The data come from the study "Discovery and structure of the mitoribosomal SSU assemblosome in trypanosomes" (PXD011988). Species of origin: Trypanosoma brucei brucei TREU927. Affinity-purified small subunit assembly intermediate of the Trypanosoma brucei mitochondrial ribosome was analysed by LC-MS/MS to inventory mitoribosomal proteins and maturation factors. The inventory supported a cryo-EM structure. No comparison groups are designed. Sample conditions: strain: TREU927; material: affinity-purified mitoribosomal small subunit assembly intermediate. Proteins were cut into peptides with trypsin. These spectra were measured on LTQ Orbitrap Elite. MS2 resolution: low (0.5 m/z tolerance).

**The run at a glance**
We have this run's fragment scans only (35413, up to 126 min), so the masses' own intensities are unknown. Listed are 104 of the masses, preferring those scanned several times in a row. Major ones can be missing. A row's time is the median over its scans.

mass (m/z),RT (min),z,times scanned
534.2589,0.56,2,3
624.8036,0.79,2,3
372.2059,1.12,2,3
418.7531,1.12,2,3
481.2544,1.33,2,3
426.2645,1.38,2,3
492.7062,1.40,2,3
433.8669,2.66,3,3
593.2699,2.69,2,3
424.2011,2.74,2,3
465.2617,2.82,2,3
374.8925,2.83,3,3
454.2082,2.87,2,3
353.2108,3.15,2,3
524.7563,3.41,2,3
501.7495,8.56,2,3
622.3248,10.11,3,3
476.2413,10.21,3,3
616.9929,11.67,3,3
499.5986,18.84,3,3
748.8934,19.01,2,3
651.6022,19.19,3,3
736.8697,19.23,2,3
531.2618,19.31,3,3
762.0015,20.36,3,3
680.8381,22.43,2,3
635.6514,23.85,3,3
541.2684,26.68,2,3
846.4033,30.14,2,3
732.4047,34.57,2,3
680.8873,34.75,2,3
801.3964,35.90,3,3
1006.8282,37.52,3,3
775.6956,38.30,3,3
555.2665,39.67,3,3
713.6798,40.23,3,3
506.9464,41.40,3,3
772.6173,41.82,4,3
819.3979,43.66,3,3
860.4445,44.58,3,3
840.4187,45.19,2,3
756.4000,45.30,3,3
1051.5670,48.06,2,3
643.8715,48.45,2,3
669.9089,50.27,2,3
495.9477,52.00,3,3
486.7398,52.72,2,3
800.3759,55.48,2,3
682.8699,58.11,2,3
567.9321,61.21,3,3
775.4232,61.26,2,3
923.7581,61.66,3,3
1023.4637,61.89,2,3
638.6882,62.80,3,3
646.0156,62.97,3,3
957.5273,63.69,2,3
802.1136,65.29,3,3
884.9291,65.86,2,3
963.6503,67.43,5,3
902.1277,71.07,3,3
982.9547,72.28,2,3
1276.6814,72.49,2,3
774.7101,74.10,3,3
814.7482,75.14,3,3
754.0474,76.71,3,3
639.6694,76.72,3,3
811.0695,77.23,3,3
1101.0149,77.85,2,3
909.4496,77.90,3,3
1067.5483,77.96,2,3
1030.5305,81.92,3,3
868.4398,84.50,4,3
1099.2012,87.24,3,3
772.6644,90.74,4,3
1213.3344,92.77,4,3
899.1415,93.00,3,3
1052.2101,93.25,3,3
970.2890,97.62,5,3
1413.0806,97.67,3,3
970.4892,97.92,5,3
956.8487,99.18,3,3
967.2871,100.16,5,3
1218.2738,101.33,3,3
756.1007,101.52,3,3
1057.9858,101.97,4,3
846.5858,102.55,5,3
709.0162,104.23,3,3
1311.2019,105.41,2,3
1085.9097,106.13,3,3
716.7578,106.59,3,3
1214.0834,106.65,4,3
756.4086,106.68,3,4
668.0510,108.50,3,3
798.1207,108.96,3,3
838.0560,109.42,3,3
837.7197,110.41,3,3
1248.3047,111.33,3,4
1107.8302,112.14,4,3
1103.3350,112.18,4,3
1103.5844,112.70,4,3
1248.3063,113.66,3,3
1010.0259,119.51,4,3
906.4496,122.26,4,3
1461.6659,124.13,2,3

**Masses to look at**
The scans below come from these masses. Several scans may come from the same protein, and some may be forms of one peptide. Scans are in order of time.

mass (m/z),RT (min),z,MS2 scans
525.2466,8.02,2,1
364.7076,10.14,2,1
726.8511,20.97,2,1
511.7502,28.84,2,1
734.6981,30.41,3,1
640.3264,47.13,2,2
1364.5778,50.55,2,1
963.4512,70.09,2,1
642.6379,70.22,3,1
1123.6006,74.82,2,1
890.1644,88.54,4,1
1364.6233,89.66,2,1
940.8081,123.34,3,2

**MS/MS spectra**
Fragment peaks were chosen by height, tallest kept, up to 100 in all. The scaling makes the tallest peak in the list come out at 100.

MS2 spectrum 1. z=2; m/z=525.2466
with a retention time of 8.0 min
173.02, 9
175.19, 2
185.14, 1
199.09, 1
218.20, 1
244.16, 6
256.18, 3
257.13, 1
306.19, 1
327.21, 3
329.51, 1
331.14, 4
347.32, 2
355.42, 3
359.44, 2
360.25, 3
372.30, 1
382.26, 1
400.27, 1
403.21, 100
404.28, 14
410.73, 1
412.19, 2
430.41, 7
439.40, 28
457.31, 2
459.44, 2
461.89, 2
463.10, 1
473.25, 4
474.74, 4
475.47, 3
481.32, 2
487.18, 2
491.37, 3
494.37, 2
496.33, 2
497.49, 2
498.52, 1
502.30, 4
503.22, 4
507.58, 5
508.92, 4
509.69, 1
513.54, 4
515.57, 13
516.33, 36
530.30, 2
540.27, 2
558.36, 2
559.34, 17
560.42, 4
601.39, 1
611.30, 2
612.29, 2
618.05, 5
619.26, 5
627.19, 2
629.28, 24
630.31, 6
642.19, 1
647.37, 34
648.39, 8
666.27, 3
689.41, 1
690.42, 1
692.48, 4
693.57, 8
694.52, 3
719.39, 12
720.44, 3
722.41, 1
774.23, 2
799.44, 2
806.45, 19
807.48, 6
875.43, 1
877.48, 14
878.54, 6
Best candidate: TAASC[Carbamidomethyl]GVPMR (confident, 99%)
Assigned peaks: 173.02: b2, 244.16: b3, 331.14: b4, 360.25: y6^2, 403.21: y3, 404.28: y3 iso1, 439.40: y8^2, 473.25: b5-H2O, 474.74: y9^2, 491.37: b5, 502.30: y4, 516.33: parent-H2O^2, 559.34: y5, 560.42: y5 iso1, 629.28: b7-H2O, 630.31: b7-H2O iso1, 647.37: b7, 648.39: b7 iso1, 719.39: y6, 720.44: y6 iso1, 806.45: y7, 807.48: y7 iso1, 877.48: y8, 878.54: y8 iso1

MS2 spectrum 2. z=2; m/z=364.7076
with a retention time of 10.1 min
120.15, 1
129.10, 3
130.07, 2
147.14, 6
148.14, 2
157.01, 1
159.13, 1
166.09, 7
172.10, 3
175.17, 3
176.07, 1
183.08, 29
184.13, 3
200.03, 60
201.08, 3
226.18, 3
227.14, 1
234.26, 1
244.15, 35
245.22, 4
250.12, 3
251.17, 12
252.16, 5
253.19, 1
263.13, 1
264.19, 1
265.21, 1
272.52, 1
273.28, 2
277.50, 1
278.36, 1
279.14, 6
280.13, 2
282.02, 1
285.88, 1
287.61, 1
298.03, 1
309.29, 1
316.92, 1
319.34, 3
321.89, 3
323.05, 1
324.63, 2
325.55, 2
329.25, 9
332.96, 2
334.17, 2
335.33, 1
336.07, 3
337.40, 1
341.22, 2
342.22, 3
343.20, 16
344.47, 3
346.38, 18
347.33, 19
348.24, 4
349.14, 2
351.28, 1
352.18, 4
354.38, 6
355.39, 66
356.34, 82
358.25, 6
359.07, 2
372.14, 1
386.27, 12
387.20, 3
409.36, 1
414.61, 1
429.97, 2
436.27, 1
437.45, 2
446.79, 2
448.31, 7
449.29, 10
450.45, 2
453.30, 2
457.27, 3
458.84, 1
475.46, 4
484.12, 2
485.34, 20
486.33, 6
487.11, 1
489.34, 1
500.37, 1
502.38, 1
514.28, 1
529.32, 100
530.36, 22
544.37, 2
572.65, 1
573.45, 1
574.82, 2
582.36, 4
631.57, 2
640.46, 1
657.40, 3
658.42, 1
Best candidate: RAAGEPK (leaning, 75%) / anything else (doubtful, 25%)
Assigned peaks: 147.14: y1, 200.03: a2, 226.18: y2-H2O, 244.15: y2, 251.17: y5^2, 485.34: b5, 486.33: b5 iso1, 582.36: b6

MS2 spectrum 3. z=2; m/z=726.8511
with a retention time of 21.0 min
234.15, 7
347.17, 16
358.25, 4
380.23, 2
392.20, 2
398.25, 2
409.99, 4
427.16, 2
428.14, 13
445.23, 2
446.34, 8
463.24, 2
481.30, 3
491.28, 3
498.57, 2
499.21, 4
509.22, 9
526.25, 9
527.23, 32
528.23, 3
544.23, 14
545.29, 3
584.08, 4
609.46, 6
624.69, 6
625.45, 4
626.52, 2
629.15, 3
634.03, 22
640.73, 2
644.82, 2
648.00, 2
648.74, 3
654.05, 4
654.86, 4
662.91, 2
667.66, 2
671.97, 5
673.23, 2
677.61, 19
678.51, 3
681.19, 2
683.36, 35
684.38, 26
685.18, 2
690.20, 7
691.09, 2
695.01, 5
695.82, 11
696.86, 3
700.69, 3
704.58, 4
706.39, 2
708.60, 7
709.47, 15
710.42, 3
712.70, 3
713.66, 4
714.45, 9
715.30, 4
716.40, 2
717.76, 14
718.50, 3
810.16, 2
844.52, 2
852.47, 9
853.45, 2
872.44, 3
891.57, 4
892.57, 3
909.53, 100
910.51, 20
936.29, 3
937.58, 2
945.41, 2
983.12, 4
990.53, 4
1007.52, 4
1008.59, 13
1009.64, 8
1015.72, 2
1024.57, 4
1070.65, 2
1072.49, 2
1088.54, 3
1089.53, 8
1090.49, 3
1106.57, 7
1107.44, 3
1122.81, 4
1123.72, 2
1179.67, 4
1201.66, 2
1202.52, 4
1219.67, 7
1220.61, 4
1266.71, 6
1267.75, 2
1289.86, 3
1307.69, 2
Best candidate: GESGNVGENYVLSK (confident, 99%)
Assigned peaks: 234.15: y2, 347.17: y3, 427.16: b5-H2O, 428.14: b5-NH3, 445.23: b5, 446.34: y4, 526.25: b6-H2O, 527.23: b6-NH3, 528.23: b6-NH3 iso1, 544.23: b6, 545.29: b6 iso1, 609.46: y5, 634.03: y12^2, 706.39: y6-NH3, 717.76: parent-H2O^2, 844.52: b9, 852.47: y7, 853.45: y7 iso1, 891.57: y8-H2O, 909.53: y8, 910.51: y8 iso1, 1007.52: b10, 1008.59: y9, 1009.64: y9 iso1, 1088.54: b11-H2O, 1089.53: b11-NH3, 1090.49: b11-NH3 iso1, 1106.57: b11, 1107.44: b11 iso1, 1179.67: y11, 1201.66: b12-H2O, 1202.52: b12-NH3, 1219.67: b12, 1220.61: b12 iso1, 1266.71: y12, 1267.75: y12 iso1

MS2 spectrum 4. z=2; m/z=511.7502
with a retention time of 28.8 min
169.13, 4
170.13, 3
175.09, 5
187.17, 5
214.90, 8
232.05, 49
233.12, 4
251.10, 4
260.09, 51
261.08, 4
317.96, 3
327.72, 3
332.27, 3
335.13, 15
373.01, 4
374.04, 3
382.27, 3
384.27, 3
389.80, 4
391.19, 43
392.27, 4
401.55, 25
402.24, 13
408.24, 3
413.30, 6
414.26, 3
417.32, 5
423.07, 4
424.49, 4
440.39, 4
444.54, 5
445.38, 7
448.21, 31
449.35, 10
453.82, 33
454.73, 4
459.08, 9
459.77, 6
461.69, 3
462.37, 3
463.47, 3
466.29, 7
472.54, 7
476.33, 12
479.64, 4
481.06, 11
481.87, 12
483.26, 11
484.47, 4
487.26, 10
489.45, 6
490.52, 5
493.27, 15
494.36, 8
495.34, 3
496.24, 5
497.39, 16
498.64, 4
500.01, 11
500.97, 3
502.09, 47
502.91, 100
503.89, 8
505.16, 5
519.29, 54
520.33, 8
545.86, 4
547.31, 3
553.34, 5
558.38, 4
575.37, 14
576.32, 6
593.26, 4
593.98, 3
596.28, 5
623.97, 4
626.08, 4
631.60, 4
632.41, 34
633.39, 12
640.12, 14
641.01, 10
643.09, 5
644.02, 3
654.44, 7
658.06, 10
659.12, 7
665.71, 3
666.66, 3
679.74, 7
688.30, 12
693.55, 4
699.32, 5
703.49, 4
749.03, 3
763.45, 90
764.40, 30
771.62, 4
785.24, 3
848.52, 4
Best candidate: C[Carbamidomethyl]VMLALC[Carbamidomethyl]R (confident, 99%)
Assigned peaks: 175.09: y1, 232.05: a2, 260.09: b2, 335.13: y2, 391.19: b3, 392.27: b3 iso1, 448.21: y3, 449.35: y3 iso1, 502.91: parent-H2O^2, 519.29: y4, 520.33: y4 iso1, 575.37: b5, 576.32: b5 iso1, 632.41: y5, 633.39: y5 iso1, 688.30: b6, 763.45: y6, 764.40: y6 iso1

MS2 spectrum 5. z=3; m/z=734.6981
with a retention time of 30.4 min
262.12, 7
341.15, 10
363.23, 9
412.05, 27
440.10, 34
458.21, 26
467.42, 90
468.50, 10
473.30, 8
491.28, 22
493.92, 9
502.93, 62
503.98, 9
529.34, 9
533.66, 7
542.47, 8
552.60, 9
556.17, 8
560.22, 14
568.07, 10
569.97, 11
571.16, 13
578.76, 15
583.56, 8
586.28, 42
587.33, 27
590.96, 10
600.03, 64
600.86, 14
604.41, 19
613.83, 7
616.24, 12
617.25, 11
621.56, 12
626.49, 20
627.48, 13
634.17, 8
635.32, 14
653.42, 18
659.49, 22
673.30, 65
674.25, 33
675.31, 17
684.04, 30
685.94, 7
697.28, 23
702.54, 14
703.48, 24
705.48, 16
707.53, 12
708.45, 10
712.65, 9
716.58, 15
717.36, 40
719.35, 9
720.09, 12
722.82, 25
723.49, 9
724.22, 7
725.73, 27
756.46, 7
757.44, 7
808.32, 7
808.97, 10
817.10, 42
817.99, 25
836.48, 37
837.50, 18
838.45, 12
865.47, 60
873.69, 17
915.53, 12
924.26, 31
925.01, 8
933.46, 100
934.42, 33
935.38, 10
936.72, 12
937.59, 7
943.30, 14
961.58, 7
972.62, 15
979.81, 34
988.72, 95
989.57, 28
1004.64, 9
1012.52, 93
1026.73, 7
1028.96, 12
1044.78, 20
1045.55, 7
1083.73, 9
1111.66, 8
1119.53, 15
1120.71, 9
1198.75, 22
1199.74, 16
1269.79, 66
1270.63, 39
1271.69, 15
Best candidate: LLETLHQTFDAPYSGGTSHK (confident, 99%)
Assigned peaks: 467.42: y9^2, 502.93: y10^2, 529.34: y5, 542.47: b9^2, 560.22: y11^2, 586.28: y6, 590.96: b10-H2O^2, 600.03: b10^2, 626.49: b11-H2O^2, 635.32: b11^2, 673.30: y7, 674.25: y7 iso1, 684.04: b12^2, 756.46: b13-H2O^2, 808.97: b14^2, 817.10: y15^2, 836.48: y8, 873.69: y16^2, 924.26: y17^2, 933.46: y9, 934.42: y9 iso1, 988.72: y18^2, 1004.64: y10, 1028.96: b19^2, 1119.53: y11, 1120.71: y11 iso1, 1269.79: b11, 1270.63: b11 iso1

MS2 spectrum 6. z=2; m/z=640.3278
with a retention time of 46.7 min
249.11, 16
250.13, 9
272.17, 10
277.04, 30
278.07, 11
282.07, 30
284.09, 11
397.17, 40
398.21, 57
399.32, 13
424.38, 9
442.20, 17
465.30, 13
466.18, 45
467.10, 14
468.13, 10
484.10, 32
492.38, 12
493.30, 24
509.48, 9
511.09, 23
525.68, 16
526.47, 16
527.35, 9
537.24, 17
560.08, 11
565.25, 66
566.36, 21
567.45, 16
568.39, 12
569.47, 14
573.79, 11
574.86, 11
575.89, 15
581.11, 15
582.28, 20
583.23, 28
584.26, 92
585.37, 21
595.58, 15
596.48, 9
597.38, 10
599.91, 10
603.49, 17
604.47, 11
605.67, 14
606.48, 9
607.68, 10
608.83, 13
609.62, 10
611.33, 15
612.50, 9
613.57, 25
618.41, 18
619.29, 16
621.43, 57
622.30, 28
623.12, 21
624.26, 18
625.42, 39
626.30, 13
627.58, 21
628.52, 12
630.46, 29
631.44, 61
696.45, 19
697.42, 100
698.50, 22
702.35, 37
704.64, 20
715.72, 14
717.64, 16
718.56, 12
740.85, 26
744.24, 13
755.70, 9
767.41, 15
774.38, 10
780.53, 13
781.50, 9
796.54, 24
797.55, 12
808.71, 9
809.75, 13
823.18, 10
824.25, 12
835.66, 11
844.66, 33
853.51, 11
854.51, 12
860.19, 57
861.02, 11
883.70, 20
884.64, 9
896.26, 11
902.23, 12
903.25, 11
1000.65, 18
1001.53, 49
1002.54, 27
Best candidate: not identified

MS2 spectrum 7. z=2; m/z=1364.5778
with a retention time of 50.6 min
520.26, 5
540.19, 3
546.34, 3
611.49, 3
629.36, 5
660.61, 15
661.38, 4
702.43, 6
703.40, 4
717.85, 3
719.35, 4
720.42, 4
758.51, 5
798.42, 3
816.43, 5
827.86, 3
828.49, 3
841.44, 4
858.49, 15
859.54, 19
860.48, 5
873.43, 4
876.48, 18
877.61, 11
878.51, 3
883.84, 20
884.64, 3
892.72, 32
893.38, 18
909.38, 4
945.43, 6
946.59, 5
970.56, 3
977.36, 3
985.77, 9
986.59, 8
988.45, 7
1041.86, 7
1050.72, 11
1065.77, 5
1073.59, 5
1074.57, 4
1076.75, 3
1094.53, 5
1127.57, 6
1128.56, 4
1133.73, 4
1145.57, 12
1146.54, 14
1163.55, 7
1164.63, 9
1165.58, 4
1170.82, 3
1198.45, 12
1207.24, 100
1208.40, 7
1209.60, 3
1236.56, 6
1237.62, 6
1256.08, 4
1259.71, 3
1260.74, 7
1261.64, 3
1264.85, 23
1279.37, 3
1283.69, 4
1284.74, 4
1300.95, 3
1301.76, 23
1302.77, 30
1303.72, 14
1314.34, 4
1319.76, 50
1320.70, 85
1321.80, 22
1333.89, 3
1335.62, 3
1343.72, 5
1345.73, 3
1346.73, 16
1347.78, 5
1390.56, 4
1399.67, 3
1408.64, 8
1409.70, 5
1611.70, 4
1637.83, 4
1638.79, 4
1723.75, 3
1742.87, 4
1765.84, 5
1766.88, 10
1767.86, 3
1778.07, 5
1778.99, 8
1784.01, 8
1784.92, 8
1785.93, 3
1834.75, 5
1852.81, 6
Best candidate: no confident match

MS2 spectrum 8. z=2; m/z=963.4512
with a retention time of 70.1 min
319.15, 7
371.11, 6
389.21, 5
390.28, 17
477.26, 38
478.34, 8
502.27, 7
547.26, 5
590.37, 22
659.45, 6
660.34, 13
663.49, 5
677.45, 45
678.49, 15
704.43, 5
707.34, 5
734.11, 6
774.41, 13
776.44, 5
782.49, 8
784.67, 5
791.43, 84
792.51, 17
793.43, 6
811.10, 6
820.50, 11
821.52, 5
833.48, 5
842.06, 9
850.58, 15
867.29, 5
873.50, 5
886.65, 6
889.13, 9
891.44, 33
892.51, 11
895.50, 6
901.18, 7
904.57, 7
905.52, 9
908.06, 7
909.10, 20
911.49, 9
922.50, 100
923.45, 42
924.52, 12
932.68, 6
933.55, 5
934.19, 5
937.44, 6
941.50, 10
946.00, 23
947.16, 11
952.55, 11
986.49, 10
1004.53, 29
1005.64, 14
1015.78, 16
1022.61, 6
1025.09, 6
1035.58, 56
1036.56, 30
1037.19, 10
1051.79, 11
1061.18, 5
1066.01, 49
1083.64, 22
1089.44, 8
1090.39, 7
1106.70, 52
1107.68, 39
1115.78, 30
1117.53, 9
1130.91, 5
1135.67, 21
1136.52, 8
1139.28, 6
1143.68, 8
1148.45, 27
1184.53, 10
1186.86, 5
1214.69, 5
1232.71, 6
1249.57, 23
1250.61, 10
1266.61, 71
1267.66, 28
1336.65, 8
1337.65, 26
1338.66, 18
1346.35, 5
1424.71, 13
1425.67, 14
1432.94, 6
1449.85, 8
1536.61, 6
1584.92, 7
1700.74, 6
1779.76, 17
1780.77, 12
Best candidate: LLDC[Carbamidomethyl]SAC[Carbamidomethyl]ALMNSLSGWK (confident, 99%)
Assigned peaks: 390.28: y3, 477.26: y4, 478.34: y4 iso1, 502.27: b4, 590.37: y5, 659.45: y6-H2O, 660.34: b6, 677.45: y6, 678.49: y6 iso1, 774.41: y7-NH3, 791.43: y7, 792.51: y7 iso1, 820.50: b7, 821.52: b7 iso1, 850.58: y15^2, 873.50: b8-H2O, 891.44: b8, 892.51: b8 iso1, 904.57: y8-H2O, 905.52: y8-NH3, 922.50: y8, 923.45: y8 iso1, 986.49: b9-H2O, 1004.53: b9, 1005.64: b9 iso1, 1035.58: y9, 1036.56: y9 iso1, 1106.70: y10, 1107.68: y10 iso1, 1117.53: b10-H2O, 1135.67: b10, 1136.52: b10 iso1, 1249.57: b11, 1250.61: b11 iso1, 1266.61: y11, 1267.66: y11 iso1, 1336.65: b12, 1337.65: y12, 1338.66: y12 iso1, 1424.71: y13, 1425.67: y13 iso1, 1536.61: b14, 1779.76: b16, 1780.77: b16 iso1

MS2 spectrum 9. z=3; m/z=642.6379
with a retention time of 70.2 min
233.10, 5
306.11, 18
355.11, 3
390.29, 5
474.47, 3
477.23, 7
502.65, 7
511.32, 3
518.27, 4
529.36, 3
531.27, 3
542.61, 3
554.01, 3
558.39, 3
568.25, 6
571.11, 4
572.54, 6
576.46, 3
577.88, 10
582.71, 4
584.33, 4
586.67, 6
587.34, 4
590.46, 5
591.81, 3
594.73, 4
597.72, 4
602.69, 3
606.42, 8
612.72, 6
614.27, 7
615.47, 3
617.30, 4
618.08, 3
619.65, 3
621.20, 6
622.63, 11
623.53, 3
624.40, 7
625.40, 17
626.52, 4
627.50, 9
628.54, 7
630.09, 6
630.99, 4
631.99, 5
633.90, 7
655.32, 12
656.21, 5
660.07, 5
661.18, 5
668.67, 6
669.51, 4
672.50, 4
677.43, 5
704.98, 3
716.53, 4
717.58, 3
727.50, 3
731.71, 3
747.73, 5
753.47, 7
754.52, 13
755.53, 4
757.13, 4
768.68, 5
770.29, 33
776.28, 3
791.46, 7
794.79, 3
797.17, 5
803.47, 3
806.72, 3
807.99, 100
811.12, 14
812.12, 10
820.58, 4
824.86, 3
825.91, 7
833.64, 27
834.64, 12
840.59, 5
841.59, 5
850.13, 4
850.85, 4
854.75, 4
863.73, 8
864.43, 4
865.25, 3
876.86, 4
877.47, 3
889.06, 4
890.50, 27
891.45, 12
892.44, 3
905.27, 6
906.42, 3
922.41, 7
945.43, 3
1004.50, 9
The same neutral mass as scan 8, in a different charge state and at about the same time. Recurring here: scan 8's b9, y3, y4, y5, y6, y7 and y8.
Best candidate: LLDC[Carbamidomethyl]SAC[Carbamidomethyl]ALMNSLSGWK (confident, 99%)
Assigned peaks: 390.29: y3, 477.23: y4, 590.46: y5, 677.43: y6, 791.46: y7, 890.50: b16^2, 922.41: y8, 1004.50: b9

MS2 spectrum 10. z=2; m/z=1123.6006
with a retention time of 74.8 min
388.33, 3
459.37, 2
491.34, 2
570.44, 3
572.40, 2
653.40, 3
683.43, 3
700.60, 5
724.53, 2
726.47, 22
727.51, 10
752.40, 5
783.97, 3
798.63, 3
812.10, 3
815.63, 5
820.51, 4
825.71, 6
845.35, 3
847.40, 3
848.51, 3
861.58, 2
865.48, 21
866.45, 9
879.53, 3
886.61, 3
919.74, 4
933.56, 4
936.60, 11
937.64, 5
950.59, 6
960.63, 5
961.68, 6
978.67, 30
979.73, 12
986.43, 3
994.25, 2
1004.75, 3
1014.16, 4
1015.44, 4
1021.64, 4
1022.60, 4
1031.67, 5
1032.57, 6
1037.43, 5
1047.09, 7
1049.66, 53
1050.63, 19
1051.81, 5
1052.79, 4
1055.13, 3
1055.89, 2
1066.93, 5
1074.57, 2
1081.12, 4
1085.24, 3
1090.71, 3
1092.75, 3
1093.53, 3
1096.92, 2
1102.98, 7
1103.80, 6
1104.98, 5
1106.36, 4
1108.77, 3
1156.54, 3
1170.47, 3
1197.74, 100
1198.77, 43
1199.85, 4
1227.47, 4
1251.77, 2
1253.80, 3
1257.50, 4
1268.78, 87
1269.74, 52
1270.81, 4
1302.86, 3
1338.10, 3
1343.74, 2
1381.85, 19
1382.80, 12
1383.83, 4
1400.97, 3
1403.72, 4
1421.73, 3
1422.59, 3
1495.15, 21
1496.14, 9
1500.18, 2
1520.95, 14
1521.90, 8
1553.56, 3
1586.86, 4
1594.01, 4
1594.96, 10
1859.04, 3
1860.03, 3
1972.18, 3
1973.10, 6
Best candidate: YDQFVVLIAPC[Carbamidomethyl]DVPQLIQK (confident, 99%)
Assigned peaks: 388.33: y3, 653.40: b5, 724.53: a6, 726.47: y6, 727.51: y6 iso1, 752.40: b6, 825.71: y7, 865.48: b7, 866.45: b7 iso1, 950.59: a8, 960.63: b8-H2O, 961.68: b8-NH3, 978.67: b8, 979.73: b8 iso1, 1021.64: a9, 1031.67: b9-H2O, 1032.57: b9-NH3, 1049.66: b9, 1050.63: b9 iso1, 1197.74: y10, 1198.77: y10 iso1, 1251.77: y11-NH3, 1268.78: y11, 1269.74: y11 iso1, 1381.85: y12, 1382.80: y12 iso1, 1403.72: b12-H2O, 1421.73: b12, 1520.95: b13, 1521.90: b13 iso1, 1594.01: y14, 1859.04: b16, 1860.03: b16 iso1, 1972.18: b17

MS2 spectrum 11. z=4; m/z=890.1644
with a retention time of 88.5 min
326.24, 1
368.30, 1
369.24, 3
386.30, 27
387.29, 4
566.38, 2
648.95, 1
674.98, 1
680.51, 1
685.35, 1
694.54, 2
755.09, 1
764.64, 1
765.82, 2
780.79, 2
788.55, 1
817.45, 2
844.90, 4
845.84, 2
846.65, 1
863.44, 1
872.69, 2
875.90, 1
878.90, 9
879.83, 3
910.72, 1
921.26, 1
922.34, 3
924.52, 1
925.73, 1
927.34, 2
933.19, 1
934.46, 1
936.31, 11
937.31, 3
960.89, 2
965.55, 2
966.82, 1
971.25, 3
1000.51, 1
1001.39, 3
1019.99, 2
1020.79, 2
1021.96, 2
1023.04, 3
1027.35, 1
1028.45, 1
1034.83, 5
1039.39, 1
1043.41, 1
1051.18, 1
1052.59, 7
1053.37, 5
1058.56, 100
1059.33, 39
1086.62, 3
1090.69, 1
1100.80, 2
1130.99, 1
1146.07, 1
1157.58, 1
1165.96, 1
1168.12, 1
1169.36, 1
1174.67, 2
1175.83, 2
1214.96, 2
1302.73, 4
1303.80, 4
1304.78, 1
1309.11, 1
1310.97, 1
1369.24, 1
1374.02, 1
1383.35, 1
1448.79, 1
Best candidate: unassigned

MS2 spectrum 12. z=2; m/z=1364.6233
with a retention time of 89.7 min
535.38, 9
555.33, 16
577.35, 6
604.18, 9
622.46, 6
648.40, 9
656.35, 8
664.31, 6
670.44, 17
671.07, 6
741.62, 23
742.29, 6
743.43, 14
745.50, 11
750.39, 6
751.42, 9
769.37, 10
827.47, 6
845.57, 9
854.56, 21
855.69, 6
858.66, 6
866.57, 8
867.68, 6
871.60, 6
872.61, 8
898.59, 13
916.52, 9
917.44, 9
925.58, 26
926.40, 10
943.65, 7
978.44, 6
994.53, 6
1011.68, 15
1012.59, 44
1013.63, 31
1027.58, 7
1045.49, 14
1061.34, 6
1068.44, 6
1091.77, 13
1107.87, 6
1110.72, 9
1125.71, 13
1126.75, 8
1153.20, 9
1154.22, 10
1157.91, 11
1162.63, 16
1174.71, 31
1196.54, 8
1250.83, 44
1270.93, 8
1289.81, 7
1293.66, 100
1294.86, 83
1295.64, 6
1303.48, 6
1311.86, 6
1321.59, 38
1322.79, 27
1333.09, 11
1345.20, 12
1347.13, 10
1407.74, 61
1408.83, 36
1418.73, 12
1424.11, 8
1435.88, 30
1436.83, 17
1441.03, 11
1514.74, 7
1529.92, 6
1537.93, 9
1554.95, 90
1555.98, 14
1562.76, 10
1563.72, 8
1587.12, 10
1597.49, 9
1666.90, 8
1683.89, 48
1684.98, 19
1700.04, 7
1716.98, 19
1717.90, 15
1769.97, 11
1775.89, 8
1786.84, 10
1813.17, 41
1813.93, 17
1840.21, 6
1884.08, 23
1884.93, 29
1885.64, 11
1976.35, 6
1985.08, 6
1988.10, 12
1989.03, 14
Best candidate: YLEEFYAEEFNPALSALADMGGYK (confident, 99%)
Assigned peaks: 535.38: b4, 555.33: y5, 664.31: b5-H2O, 670.44: y6, 741.62: y7, 827.47: b6-H2O, 845.57: b6, 854.56: y8, 855.69: y8 iso1, 898.59: b7-H2O, 916.52: b7, 925.58: y9, 926.40: y9 iso1, 994.53: y10-H2O, 1012.59: y10, 1013.63: y10 iso1, 1027.58: b8-H2O, 1045.49: b8, 1107.87: y11-H2O, 1125.71: y11, 1126.75: y11 iso1, 1174.71: b9, 1196.54: y12, 1293.66: y13, 1321.59: b10, 1322.79: b10 iso1, 1407.74: y14, 1408.83: y14 iso1, 1418.73: b11-NH3, 1435.88: b11, 1436.83: b11 iso1, 1514.74: b12-H2O, 1537.93: y15-NH3, 1554.95: y15, 1555.98: y15 iso1, 1666.90: y16-NH3, 1683.89: y16, 1684.98: y16 iso1, 1700.04: b14-NH3, 1716.98: b14, 1717.90: b14 iso1, 1786.84: b15-NH3, 1813.17: y17, 1884.08: y18, 1884.93: y18 iso1, 1988.10: b17, 1989.03: b17 iso1

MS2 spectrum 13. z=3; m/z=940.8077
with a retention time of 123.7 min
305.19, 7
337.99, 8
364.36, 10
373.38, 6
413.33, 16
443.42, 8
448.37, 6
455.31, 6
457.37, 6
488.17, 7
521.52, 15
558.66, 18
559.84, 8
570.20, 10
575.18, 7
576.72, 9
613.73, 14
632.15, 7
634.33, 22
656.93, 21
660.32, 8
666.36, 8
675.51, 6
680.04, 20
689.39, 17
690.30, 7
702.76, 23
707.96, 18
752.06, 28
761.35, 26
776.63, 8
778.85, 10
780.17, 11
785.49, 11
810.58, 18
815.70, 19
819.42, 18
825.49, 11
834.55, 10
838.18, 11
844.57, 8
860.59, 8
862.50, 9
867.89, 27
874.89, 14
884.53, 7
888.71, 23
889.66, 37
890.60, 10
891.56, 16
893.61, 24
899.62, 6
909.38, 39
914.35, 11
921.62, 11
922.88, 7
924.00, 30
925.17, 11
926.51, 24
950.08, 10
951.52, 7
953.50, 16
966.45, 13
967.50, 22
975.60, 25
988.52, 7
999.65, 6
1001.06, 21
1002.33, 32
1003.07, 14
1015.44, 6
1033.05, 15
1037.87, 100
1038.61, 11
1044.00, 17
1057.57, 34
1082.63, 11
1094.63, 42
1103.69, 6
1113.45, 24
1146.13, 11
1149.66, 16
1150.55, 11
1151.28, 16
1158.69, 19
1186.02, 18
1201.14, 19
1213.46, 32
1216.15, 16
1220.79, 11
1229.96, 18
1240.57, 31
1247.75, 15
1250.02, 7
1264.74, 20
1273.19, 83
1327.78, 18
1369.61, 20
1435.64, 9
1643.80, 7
Best candidate: RGQTKQSQGAM[Oxidation]IAEC[Carbamidomethyl]GVLLTEGNLSR (fairly confident, 85%) / anything else (doubtful, 15%)
Assigned peaks: 443.42: b4, 675.51: y6, 752.06: b14^2, 776.63: y7, 860.59: b16^2, 889.66: y8, 890.60: y8 iso1, 914.35: b8, 953.50: b9-H2O, 966.45: b18^2, 1002.33: y9, 1158.69: y11, 1240.57: y23^2

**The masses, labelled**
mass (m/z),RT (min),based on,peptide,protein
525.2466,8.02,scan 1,TAASC[Carbamidomethyl]GVPMR,Uncharacterized protein (Q384R8)
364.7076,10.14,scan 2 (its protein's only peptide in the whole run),RAAGEPK (uncertain),"Uncharacterized protein (Q384T2), if the peptide is right (rests on one peptide)"
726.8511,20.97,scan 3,GESGNVGENYVLSK,Uncharacterized protein (Q384R8)
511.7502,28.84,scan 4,C[Carbamidomethyl]VMLALC[Carbamidomethyl]R,Uncharacterized protein (Q384R8)
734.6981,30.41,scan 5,LLETLHQTFDAPYSGGTSHK,Uncharacterized protein (Q384R8)
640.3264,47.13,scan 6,no label,-
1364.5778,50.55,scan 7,no label,-
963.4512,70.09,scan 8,LLDC[Carbamidomethyl]SAC[Carbamidomethyl]ALMNSLSGWK,Uncharacterized protein (Q384R8)
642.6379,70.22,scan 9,LLDC[Carbamidomethyl]SAC[Carbamidomethyl]ALMNSLSGWK,Uncharacterized protein (Q384R8)
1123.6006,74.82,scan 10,YDQFVVLIAPC[Carbamidomethyl]DVPQLIQK,Uncharacterized protein (Q384R8)
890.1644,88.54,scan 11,no label,-
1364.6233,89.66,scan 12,YLEEFYAEEFNPALSALADMGGYK,Uncharacterized protein (Q384R8)
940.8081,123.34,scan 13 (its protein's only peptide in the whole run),RGQTKQSQGAM[Oxidation]IAEC[Carbamidomethyl]GVLLTEGNLSR,Proteasome regulatory non-ATP-ase subunit 5 (Q38C86) (rests on one peptide)

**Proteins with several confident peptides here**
- Scans 1, 3, 4, 5, 8, 9, 10 and 12: 7 peptides of Uncharacterized protein (Tb11.02.5370, Q384R8). These scans cover residues 61-77, 112-131, 140-158, 183-206 and 273-304 of its 379 residues.